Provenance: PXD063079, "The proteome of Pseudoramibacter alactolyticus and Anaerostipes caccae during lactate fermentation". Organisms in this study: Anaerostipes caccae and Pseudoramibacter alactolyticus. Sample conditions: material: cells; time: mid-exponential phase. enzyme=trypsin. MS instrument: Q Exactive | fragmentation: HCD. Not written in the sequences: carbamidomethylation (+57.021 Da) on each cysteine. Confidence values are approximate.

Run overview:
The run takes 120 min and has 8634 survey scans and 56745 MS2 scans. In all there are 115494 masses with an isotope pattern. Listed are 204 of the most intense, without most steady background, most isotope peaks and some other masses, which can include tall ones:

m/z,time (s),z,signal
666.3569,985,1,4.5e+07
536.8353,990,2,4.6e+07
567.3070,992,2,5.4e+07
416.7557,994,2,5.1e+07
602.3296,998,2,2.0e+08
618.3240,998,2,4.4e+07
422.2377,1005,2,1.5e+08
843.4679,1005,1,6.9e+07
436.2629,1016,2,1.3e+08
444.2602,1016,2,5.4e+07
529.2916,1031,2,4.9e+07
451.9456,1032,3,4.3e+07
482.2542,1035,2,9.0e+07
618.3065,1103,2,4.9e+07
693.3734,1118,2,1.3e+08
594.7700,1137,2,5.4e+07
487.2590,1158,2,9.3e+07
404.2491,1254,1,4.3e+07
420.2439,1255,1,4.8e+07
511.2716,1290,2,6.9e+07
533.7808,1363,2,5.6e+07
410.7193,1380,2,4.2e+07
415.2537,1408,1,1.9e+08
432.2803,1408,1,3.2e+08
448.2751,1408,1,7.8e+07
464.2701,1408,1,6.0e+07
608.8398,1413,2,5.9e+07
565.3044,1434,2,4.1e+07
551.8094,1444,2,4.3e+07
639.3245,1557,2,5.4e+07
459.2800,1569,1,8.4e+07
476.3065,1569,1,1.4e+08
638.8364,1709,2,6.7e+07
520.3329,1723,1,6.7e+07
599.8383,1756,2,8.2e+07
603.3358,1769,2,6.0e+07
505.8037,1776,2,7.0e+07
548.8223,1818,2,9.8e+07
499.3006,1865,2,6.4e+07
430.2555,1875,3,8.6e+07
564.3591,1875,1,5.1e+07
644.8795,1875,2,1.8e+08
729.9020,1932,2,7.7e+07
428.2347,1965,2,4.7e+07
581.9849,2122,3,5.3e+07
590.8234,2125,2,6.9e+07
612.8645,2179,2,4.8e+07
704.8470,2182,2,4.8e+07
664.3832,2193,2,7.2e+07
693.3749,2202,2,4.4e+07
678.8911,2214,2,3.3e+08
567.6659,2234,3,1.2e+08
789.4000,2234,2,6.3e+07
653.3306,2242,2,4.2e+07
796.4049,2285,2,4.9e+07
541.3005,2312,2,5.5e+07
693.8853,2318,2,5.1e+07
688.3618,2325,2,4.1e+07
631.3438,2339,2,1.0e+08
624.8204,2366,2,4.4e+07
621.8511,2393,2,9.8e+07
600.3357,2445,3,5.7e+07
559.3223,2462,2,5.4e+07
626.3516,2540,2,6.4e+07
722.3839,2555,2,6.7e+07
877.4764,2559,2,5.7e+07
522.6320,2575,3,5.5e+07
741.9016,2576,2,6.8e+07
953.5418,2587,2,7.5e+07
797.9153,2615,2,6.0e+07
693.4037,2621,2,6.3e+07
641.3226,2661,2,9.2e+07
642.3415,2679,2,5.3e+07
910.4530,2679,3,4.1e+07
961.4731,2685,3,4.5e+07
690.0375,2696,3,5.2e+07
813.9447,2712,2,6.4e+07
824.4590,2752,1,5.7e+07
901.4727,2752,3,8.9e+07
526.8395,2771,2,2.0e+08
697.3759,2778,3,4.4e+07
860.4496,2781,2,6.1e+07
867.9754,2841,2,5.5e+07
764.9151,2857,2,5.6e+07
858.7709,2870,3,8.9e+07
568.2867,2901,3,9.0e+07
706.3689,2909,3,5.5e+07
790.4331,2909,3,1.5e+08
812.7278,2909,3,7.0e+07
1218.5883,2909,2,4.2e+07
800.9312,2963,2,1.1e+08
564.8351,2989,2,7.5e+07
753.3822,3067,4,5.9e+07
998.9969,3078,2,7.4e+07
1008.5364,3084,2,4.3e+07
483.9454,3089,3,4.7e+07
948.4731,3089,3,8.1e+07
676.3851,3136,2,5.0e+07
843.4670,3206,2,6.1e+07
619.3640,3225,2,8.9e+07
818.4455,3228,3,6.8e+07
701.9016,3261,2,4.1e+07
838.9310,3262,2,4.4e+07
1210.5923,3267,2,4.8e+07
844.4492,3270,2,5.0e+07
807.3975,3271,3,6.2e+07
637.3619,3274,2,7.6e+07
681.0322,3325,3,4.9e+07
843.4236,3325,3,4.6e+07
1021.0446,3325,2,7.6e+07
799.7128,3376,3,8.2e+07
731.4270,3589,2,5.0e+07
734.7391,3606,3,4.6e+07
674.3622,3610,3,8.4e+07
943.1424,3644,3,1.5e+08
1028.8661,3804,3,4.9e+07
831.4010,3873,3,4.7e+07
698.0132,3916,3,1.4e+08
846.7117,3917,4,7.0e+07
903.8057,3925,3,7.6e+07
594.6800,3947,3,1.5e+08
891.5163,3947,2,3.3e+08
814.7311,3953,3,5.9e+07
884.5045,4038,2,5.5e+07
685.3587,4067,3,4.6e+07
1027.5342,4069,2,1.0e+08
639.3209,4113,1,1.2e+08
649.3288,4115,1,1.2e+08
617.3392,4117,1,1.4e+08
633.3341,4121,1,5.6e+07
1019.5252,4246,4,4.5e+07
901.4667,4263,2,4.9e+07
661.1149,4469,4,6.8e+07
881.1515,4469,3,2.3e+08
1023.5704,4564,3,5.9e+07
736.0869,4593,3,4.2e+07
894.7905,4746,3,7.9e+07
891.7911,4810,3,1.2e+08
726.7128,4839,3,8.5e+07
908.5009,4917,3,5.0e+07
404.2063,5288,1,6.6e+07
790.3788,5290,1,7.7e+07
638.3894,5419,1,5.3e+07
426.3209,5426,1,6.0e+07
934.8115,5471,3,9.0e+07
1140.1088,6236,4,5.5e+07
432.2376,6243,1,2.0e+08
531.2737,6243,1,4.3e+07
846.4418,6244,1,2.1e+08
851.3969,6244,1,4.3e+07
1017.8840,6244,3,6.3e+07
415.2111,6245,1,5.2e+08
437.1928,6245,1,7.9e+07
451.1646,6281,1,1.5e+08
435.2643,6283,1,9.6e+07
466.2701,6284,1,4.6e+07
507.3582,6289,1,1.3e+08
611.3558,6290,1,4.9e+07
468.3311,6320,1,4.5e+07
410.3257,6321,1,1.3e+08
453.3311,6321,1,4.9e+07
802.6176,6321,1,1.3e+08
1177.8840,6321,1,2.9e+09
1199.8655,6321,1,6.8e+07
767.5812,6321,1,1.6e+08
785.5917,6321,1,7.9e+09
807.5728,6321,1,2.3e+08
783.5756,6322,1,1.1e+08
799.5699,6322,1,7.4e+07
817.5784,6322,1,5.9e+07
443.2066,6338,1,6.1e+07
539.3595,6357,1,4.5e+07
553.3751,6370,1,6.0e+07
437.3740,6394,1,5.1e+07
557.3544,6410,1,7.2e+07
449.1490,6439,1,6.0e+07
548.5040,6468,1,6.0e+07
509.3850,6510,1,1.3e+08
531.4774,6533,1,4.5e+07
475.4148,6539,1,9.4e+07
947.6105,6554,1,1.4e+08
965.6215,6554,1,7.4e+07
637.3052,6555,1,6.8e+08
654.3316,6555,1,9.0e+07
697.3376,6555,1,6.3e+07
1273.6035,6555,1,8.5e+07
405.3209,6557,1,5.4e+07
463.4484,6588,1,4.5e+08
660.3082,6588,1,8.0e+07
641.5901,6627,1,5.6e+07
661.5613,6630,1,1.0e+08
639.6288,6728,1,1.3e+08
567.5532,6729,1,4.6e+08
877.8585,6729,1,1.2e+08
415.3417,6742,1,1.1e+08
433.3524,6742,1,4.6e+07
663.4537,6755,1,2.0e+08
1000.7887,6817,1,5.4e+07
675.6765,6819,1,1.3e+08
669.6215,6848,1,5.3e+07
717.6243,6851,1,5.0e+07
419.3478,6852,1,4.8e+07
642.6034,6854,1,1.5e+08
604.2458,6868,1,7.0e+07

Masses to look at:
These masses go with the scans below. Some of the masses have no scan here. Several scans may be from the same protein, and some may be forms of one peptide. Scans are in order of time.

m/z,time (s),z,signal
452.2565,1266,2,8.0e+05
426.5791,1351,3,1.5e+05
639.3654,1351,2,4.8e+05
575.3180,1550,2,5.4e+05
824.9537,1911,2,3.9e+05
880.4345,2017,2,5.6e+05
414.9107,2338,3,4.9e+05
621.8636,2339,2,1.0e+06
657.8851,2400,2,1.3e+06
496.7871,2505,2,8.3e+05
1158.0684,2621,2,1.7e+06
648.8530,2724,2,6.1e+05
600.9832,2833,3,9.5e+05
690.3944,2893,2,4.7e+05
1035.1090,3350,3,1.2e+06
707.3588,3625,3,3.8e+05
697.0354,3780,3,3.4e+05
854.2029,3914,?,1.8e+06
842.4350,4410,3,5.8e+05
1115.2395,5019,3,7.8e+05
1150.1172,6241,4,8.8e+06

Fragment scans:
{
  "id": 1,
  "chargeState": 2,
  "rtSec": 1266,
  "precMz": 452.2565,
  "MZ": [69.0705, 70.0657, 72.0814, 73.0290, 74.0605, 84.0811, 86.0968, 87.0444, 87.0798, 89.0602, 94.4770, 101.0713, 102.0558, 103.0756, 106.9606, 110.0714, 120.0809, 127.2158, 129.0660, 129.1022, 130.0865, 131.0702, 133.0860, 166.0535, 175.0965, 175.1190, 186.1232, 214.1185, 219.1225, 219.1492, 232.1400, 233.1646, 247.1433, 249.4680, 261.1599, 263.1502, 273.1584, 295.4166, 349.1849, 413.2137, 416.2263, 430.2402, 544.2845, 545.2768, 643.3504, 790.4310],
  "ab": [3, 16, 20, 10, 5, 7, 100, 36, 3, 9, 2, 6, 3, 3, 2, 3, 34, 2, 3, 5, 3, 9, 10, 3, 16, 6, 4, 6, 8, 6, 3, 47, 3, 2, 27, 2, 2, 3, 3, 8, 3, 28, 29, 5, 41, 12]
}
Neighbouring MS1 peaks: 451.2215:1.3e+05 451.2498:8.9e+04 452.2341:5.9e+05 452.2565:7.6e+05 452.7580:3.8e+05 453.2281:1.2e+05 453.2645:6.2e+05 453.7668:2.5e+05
Proposed sequence: IFVNPTGR, 99%
From: S-adenosylmethionine synthase (metK, E6MFN3)
Ions assigned: 175.1190 = y1+ +R; 232.1400 = y2+ +G; 430.2402 = y4+ +PT; 544.2845 = y5+ +N; 643.3504 = y6+ +V; 261.1599 = b2+ +IF; 413.2137 = y4-NH3+; 233.1646 = a2+; 186.1232 = int. VN-CO; 214.1185 = int. VN; 219.1492 = int. FV-CO; 247.1433 = int. FV; 70.0657 = imm(P); 72.0814 = imm(V); 74.0605 = imm(T); 86.0968 = imm(L/I); 120.0809 = imm(F)

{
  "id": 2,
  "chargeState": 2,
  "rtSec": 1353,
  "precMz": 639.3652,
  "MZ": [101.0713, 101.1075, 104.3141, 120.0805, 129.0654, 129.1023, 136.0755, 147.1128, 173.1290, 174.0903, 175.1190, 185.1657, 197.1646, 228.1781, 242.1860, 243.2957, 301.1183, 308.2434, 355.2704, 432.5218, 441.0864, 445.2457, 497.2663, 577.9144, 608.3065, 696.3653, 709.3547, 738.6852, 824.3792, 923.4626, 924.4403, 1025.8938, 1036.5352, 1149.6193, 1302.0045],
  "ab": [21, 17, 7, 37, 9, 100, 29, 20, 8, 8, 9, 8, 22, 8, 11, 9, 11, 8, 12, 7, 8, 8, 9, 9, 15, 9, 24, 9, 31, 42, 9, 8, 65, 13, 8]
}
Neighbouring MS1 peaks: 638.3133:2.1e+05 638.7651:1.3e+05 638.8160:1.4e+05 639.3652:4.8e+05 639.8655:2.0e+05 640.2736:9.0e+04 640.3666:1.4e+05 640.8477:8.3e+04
Proposed sequence: KIIVDTYGGVGR, 99%
From: S-adenosylmethionine synthase (metK, E6MFN3)
Ions assigned: 175.1190 = y1+ +R; 445.2457 = y5+; 608.3065 = y6+ +Y; 709.3547 = y7+ +T; 824.3792 = y8+ +D; 923.4626 = y9+ +V; 1036.5352 = y10+ +I; 1149.6193 = y11+ +I; 242.1860 = b2+ +KI; 355.2704 = b3+ +I; 101.1075 = a1+; 136.0755 = imm(Y)

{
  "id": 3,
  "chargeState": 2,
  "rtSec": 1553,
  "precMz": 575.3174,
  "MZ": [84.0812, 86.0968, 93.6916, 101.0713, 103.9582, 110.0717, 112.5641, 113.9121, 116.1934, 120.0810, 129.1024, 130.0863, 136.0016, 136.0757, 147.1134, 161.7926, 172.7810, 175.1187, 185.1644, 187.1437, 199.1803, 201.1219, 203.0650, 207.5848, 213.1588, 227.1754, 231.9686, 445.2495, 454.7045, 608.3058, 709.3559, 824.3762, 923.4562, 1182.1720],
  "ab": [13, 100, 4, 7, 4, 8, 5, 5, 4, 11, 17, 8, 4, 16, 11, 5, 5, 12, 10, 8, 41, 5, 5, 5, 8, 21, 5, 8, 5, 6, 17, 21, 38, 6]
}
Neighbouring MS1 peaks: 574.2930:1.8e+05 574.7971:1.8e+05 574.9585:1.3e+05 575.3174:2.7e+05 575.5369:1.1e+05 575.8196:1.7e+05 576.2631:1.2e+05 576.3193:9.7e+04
Against scan 2, this peptide measures about 128.10 Da lighter. The peaks in common include that scan's y1+, y5+, y6+, y7+, y8+ and y9+. Shifted by that mass: that scan's b3+ to 227.1754 (b2+ here).
Proposed sequence: IIVDTYGGVGR, 99%
From: S-adenosylmethionine synthase (metK, E6MFN3)
Ions assigned: 175.1187 = y1+ +R; 445.2495 = y5+; 608.3058 = y6+ +Y; 709.3559 = y7+ +T; 824.3762 = y8+ +D; 923.4562 = y9+ +V; 227.1754 = b2+ +II; 199.1803 = a2+; 185.1644 = int. IV-CO; 213.1588 = int. IV; 86.0968 = imm(L/I); 136.0757 = imm(Y)

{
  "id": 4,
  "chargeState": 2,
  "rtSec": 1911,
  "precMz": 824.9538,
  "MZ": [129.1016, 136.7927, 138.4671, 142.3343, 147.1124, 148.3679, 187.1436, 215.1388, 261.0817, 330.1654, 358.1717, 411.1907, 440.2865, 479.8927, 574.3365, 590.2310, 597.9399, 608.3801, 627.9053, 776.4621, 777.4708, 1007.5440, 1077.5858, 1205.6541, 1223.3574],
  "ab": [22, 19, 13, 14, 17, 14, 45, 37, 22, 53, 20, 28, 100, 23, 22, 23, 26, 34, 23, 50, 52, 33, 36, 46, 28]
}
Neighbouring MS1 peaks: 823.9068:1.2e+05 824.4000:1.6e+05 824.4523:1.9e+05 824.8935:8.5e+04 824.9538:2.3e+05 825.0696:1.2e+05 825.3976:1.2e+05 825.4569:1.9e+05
Proposed sequence: TIDLGAAETPAPAPPVK isolated at M+1, 99%
From: ErfK/YbiS/YcfS/YnhG (HMP0721_2369, E6MK33)
Ions assigned: 147.1124 = y1+ +K; 440.2865 = y4+ +PPV; 608.3801 = y6+ +PA; 776.4621 = y8+ +PA; 1077.5858 = y11+ +AET; 1205.6541 = y13+ +GA; 215.1388 = b2+ +TI; 330.1654 = b3+ +D; 129.1016 = y1-H2O+; 187.1436 = a2+; 777.4708 = y8+ M+1

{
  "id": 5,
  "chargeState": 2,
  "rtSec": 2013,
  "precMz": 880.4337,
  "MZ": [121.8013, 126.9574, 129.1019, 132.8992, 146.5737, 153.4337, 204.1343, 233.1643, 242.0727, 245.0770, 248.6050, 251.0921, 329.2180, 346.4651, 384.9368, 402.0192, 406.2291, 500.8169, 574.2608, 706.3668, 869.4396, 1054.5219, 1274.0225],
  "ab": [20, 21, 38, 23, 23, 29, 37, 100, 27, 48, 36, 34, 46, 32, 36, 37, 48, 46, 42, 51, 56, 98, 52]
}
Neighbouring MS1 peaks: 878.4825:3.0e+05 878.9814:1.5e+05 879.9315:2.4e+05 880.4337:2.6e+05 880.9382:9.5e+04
Proposed sequence: FIDESLGQYSNVTTGK isolated at M+1, 90%
From: CTP synthase (pyrG, E6MJ28)
Ions assigned: 204.1343 = y2+ +GK; 406.2291 = y4+ +TT; 706.3668 = y7+ +SNV; 869.4396 = y8+ +Y; 1054.5219 = y10+ +GQ; 129.1019 = y1-H2O+; 574.2608 = b5-H2O+; 233.1643 = a2+; 245.0770 = int. DE

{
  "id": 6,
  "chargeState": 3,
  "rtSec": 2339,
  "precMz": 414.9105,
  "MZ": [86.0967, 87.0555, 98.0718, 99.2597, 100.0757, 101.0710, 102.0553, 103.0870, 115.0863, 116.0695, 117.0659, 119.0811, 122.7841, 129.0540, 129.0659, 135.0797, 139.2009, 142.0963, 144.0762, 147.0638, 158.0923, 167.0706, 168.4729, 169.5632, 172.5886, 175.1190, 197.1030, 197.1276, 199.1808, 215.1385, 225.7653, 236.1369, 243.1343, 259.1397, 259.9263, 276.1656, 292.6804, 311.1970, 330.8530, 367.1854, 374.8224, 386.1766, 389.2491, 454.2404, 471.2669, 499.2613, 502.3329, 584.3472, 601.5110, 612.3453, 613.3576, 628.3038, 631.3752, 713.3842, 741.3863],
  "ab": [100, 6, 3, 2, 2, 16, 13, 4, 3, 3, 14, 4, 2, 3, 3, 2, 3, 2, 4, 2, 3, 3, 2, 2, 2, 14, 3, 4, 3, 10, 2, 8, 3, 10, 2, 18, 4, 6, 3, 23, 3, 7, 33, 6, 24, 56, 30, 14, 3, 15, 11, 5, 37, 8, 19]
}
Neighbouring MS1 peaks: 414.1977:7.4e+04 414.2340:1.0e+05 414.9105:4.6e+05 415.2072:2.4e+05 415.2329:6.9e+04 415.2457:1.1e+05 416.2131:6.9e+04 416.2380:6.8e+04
Proposed sequence: GRDGLIEILTR, 99%
From: Asp23/Gls24 family envelope stress response protein (HMP0721_2083, E6MJ98)
Ions assigned: 175.1190 = y1+ +R; 276.1656 = y2+ +T; 389.2491 = y3+ +L; 502.3329 = y4+ +I; 631.3752 = y5+ +E; 386.1766 = b4+; 499.2613 = b5+ +L; 612.3453 = b6+ +I; 741.3863 = b7+ +E; 158.0923 = y1-NH3+; 259.1397 = y2-NH3+; 584.3472 = y10-H2O++; 197.1030 = b2-NH3+; 471.2669 = a5+; 197.1276 = int. LT-H2O; 215.1385 = int. LT; 243.1343 = int. IE; 86.0967 = imm(L/I); 102.0553 = imm(E)

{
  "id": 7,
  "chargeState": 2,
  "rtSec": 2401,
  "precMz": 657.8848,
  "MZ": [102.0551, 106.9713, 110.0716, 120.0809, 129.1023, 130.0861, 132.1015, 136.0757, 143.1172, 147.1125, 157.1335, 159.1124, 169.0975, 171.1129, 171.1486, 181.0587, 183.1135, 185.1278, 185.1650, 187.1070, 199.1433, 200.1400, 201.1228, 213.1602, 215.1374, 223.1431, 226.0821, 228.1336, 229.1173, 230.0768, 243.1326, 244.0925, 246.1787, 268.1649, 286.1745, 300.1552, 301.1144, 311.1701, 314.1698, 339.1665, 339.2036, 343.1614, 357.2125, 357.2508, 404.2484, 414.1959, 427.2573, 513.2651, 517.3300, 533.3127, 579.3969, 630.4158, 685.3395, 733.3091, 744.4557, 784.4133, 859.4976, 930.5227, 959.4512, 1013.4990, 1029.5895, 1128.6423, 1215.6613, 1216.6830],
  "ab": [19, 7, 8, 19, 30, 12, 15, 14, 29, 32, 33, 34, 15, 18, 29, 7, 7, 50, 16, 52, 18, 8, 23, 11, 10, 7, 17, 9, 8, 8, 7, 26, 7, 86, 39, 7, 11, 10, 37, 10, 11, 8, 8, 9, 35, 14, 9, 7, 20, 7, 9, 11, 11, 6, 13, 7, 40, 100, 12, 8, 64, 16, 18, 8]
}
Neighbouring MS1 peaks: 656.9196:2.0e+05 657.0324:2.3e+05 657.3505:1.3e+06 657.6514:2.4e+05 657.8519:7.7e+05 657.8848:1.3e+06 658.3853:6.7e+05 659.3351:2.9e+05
Proposed sequence: VSVVADNIISAVK, 99%
From: Asp23/Gls24 family envelope stress response protein (HMP0721_2083, E6MJ98)
Ions assigned: 147.1125 = y1+ +K; 246.1787 = y2+ +V; 404.2484 = y4+ +SA; 517.3300 = y5+ +I; 630.4158 = y6+ +I; 744.4557 = y7+ +N; 859.4976 = y8+ +D; 930.5227 = y9+ +A; 1029.5895 = y10+ +V; 1128.6423 = y11+ +V; 187.1070 = b2+ +VS; 286.1745 = b3+ +V; 685.3395 = b7+; 129.1023 = y1-H2O+; 130.0861 = y1-NH3+; 169.0975 = b2-H2O+; 268.1649 = b3-H2O+; 159.1124 = a2+; 143.1172 = int. VA-CO; 171.1129 = int. VA; 171.1486 = int. VV-CO; 183.1135 = int. IS-H2O; 199.1433 = int. VV; 200.1400 = int. NI-CO; 201.1228 = int. IS; 228.1336 = int. NI; 230.0768 = int. DN; 301.1144 = int. ADN; 343.1614 = int. DNI; 357.2125 = int. SVVA; 414.1959 = int. ADNI

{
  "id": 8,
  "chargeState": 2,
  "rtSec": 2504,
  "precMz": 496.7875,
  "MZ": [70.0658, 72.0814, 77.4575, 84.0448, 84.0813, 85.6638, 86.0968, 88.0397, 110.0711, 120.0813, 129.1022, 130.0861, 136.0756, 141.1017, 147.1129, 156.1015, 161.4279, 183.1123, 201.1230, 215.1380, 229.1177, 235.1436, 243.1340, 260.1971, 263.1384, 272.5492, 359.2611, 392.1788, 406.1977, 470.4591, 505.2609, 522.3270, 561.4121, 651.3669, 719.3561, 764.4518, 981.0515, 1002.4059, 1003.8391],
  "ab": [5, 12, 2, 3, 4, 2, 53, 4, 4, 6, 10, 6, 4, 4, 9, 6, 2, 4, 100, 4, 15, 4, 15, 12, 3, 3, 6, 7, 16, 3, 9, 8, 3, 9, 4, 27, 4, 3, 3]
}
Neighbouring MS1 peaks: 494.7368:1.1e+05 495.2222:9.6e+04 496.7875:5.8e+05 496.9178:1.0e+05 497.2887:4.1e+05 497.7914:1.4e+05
Proposed sequence: DIIEYVIK, 99%
From: S-adenosylmethionine synthase (metK, E6MFN3)
Ions assigned: 147.1129 = y1+ +K; 260.1971 = y2+ +I; 359.2611 = y3+ +V; 522.3270 = y4+ +Y; 651.3669 = y5+ +E; 764.4518 = y6+ +I; 229.1177 = b2+ +DI; 129.1022 = y1-H2O+; 130.0861 = y1-NH3+; 88.0397 = a1+; 201.1230 = a2+; 215.1380 = int. IE-CO; 235.1436 = int. YV-CO; 243.1340 = int. IE; 263.1384 = int. YV; 392.1788 = int. EYV; 406.1977 = int. IEY; 505.2609 = int. IEYV; 72.0814 = imm(V); 84.0448 = imm(E-H2O); 84.0813 = imm(K-NH3); 86.0968 = imm(L/I); 136.0756 = imm(Y)

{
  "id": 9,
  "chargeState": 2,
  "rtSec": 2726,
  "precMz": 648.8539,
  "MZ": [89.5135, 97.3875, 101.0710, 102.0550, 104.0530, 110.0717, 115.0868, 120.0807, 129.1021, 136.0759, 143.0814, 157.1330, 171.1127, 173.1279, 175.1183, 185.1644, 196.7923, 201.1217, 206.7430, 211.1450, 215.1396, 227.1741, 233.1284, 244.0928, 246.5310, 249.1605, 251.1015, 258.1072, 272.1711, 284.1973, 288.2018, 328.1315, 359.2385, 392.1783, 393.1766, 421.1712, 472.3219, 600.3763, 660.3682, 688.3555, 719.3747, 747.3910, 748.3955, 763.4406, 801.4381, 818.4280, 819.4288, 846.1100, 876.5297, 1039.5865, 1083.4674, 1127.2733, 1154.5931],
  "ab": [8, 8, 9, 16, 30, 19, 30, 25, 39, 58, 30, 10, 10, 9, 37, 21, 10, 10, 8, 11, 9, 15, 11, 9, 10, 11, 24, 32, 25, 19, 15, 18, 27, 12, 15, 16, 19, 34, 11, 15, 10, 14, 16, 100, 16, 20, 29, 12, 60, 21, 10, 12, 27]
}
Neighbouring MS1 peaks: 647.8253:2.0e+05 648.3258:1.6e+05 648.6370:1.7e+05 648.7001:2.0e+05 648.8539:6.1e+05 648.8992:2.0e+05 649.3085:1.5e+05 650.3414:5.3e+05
Proposed sequence: AADYLYQLALR, 99%
From: ErfK/YbiS/YcfS/YnhG (HMP0721_2369, E6MK33)
Ions assigned: 175.1183 = y1+ +R; 288.2018 = y2+ +L; 359.2385 = y3+ +A; 472.3219 = y4+ +L; 600.3763 = y5+ +Q; 763.4406 = y6+ +Y; 876.5297 = y7+ +L; 1039.5865 = y8+ +Y; 143.0814 = b2+ +AA; 258.1072 = b3+ +D; 421.1712 = b4+ +Y; 115.0868 = a2+; 393.1766 = a4+; 392.1783 = int. DYL; 101.0710 = imm(Q); 136.0759 = imm(Y)

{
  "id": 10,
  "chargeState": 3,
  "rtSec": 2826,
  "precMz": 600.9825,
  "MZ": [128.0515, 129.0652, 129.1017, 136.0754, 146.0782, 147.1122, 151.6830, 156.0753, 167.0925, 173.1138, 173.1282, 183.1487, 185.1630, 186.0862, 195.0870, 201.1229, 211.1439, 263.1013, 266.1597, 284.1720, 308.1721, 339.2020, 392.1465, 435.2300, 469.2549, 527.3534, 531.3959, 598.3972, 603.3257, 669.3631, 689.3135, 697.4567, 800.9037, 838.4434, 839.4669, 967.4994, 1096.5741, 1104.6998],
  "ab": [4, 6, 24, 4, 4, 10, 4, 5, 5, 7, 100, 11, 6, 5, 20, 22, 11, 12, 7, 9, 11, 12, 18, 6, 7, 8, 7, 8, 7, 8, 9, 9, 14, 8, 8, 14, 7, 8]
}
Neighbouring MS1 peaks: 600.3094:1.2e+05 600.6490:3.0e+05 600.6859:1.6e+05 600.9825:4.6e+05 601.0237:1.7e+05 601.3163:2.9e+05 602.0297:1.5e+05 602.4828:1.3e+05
Proposed sequence: SIFDELKEQLQANHK isolated at M+1, 99%
From: Phosphate acetyltransferase (pta, E6MEW4)
Ions assigned: 147.1122 = y1+ +K; 284.1720 = y2+ +H; 469.2549 = y4+ +AN; 838.4434 = y7+ +QLQ; 967.4994 = y8+ +E; 669.3631 = y11++ +ELK; 201.1229 = b2+ +SI; 129.1017 = y1-H2O+; 266.1597 = y2-H2O+; 173.1282 = a2+; 186.0862 = int. AN; 263.1013 = int. FD; 392.1465 = int. FDE

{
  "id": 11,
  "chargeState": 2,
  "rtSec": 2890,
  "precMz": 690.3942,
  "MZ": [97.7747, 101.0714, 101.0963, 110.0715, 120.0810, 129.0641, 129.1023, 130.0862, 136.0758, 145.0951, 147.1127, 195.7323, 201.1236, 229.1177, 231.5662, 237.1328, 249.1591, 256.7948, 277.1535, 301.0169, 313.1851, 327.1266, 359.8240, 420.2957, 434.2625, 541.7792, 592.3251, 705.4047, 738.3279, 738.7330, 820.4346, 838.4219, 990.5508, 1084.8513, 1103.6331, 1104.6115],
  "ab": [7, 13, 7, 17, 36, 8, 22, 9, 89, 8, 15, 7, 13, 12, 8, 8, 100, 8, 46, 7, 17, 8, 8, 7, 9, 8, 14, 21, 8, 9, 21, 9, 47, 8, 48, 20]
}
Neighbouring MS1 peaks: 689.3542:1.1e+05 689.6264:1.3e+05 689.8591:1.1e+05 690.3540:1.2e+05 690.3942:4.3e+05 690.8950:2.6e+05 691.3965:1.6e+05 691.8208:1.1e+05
Proposed sequence: YILGLDLGTSSIK, 99%
From: Xylulose kinase (xylB, E6ME90)
Ions assigned: 147.1127 = y1+ +K; 434.2625 = y4+ +SSI; 592.3251 = y6+ +GT; 705.4047 = y7+ +L; 820.4346 = y8+ +D; 990.5508 = y10+ +GL; 1103.6331 = y11+ +L; 277.1535 = b2+ +YI; 129.1023 = y1-H2O+; 130.0862 = y1-NH3+; 249.1591 = a2+; 201.1236 = int. SI; 229.1177 = int. LD; 136.0758 = imm(Y)

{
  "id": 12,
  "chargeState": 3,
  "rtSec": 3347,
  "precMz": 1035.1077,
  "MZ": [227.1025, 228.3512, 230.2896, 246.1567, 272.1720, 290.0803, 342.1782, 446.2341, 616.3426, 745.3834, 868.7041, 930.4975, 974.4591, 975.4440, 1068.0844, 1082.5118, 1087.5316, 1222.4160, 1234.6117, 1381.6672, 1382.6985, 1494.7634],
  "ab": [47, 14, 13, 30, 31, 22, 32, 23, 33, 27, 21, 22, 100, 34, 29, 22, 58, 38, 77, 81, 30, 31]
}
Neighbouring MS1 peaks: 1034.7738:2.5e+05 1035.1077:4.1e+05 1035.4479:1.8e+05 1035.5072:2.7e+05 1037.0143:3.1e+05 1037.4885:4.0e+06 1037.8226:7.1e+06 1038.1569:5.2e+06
Proposed sequence: DGCIGCGACEAACPEIFFINDEGLAEAR isolated at M+1, 90%
From: Ferredoxin (HMP0721_0425, E6MEJ2)
Ions assigned: 246.1567 = y2+ +AR; 446.2341 = y4+ +AE; 616.3426 = y6+ +GL; 745.3834 = y7+ +E; 974.4591 = y9+ +ND; 1087.5316 = y10+ +I; 1234.6117 = y11+ +F; 1381.6672 = y12+ +F; 1494.7634 = y13+ +I; 1222.4160 = b12+; 227.1025 = int. PE; 290.0803 = int. CE

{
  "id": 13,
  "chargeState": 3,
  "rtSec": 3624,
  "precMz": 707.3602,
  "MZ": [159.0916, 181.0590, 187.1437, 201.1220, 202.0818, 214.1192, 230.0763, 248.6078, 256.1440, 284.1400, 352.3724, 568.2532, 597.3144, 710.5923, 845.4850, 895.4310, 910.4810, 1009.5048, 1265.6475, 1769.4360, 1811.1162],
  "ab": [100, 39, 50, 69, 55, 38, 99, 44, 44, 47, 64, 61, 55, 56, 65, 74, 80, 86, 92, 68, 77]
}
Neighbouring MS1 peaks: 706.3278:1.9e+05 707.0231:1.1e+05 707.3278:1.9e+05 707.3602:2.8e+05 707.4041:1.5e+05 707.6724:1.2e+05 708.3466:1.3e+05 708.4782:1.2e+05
Proposed sequence: NDLDLPWEKLDLVNCFK isolated at M+1, 85%; other, 15%
From: S-adenosylmethionine synthase (metK, E6MFN3)
Ions assigned: 568.2532 = y4+; 895.4310 = y7+ +DLV; 1265.6475 = y10+ +EKL; 230.0763 = b2+ +ND; 202.0818 = a2+; 159.0916 = imm(W)

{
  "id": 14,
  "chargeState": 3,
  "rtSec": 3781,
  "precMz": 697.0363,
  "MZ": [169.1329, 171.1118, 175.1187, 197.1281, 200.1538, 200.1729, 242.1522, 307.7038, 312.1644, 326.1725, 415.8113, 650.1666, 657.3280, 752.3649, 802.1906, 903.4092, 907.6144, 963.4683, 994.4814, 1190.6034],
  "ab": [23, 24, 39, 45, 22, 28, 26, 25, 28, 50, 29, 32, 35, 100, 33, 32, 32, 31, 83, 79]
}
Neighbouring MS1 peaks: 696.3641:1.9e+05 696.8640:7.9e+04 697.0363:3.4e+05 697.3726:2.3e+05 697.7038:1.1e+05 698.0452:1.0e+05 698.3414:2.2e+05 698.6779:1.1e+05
Proposed sequence: no confident match

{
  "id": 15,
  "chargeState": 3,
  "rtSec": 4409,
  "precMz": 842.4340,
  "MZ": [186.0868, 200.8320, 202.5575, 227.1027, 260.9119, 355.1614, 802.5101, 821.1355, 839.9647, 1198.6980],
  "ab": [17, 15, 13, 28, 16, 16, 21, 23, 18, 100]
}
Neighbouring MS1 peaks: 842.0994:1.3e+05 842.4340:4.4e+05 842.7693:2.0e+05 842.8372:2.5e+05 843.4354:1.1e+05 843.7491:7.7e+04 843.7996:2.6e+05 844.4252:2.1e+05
Proposed sequence: M(ox)YESTDATGQLLPEVAGLLGLTTK isolated at M+1, 60%; other, 40%
From: Xylulose kinase (xylB, E6ME90), if the peptide is right
Ions assigned: 802.5101 = y8+; 1198.6980 = y12+; 186.0868 = int. GQ; 227.1027 = int. PE

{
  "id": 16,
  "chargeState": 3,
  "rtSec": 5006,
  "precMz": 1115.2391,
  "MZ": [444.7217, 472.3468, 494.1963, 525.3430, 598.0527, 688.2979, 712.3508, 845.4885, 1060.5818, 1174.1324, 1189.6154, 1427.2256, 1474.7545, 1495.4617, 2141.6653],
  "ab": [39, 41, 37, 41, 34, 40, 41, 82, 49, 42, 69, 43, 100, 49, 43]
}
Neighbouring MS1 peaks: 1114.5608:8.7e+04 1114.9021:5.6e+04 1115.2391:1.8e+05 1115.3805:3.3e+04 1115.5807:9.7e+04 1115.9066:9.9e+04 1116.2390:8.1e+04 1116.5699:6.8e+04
Proposed sequence: VADSDLSPDVVITEIGGTVGDIESQPFLEAIR isolated at M+1, 60%; other, 40%
From: CTP synthase (pyrG, E6MJ28), if the peptide is right
Ions assigned: 845.4885 = y7+; 1060.5818 = y9+ +SQ; 1189.6154 = y10+ +E; 1474.7545 = y13+ +GDI

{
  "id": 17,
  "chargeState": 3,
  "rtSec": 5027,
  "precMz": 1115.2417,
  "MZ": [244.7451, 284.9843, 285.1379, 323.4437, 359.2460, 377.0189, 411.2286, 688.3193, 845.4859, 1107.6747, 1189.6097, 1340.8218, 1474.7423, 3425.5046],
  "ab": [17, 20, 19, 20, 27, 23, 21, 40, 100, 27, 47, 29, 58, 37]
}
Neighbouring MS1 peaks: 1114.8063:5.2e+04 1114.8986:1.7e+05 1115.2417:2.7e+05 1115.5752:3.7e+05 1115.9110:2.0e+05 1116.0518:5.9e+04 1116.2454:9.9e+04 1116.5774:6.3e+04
Proposed sequence: VADSDLSPDVVITEIGGTVGDIESQPFLEAIR isolated at M+1, 60%; other, 40%
From: CTP synthase (pyrG, E6MJ28), if the peptide is right
Ions assigned: 359.2460 = y3+ +AIR; 845.4859 = y7+; 1189.6097 = y10+ +ESQ; 1474.7423 = y13+ +GDI; 688.3193 = b7+

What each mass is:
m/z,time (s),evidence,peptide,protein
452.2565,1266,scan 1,IFVNPTGR,metK
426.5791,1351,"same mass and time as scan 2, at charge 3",KIIVDTYGGVGR,metK
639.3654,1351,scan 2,KIIVDTYGGVGR,metK
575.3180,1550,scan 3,IIVDTYGGVGR,metK
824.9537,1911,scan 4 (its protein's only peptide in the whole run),TIDLGAAETPAPAPPVK isolated at M+1,ErfK/YbiS/YcfS/YnhG (E6MK33) (rests on one peptide)
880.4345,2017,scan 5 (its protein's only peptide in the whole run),FIDESLGQYSNVTTGK isolated at M+1,pyrG (rests on one peptide)
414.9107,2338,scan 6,GRDGLIEILTR,Asp23/Gls24 family envelope stress response protein (E6MJ98)
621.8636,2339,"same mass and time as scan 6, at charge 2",GRDGLIEILTR,Asp23/Gls24 family envelope stress response protein (E6MJ98)
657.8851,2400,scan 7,VSVVADNIISAVK,Asp23/Gls24 family envelope stress response protein (E6MJ98)
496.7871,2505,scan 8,DIIEYVIK,metK
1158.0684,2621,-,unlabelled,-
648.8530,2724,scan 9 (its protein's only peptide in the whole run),AADYLYQLALR,ErfK/YbiS/YcfS/YnhG (E6MK33) (rests on one peptide)
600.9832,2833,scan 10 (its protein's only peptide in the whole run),SIFDELKEQLQANHK isolated at M+1,pta (rests on one peptide)
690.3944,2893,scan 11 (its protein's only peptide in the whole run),YILGLDLGTSSIK,xylB (rests on one peptide)
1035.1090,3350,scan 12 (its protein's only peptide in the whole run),DGCIGCGACEAACPEIFFINDEGLAEAR isolated at M+1,Ferredoxin (E6MEJ2) (rests on one peptide)
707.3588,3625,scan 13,NDLDLPWEKLDLVNCFK isolated at M+1,metK
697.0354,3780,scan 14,unlabelled,-
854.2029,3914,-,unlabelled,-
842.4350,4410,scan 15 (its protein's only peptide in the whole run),M(ox)YESTDATGQLLPEVAGLLGLTTK isolated at M+1 (uncertain),"xylB, if the peptide is right (rests on one peptide)"
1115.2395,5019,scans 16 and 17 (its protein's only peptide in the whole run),VADSDLSPDVVITEIGGTVGDIESQPFLEAIR isolated at M+1 (uncertain),"pyrG, if the peptide is right (rests on one peptide)"
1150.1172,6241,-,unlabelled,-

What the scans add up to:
- Scans 1, 2, 3, 8 and 13: 5 peptides of S-adenosylmethionine synthase (metK, E6MFN3). These scans cover residues 207-214, 228-235, 251-262 and 369-385 of its 386 residues.
- Scans 4 and 9: 2 peptides of ErfK/YbiS/YcfS/YnhG (HMP0721_2369, E6MK33). These scans cover residues 420-436 and 692-702 of its 893 residues.
- Scans 6 and 7: 2 peptides of Asp23/Gls24 family envelope stress response protein (HMP0721_2083, E6MJ98). These scans cover residues 59-69 and 100-112 of its 135 residues.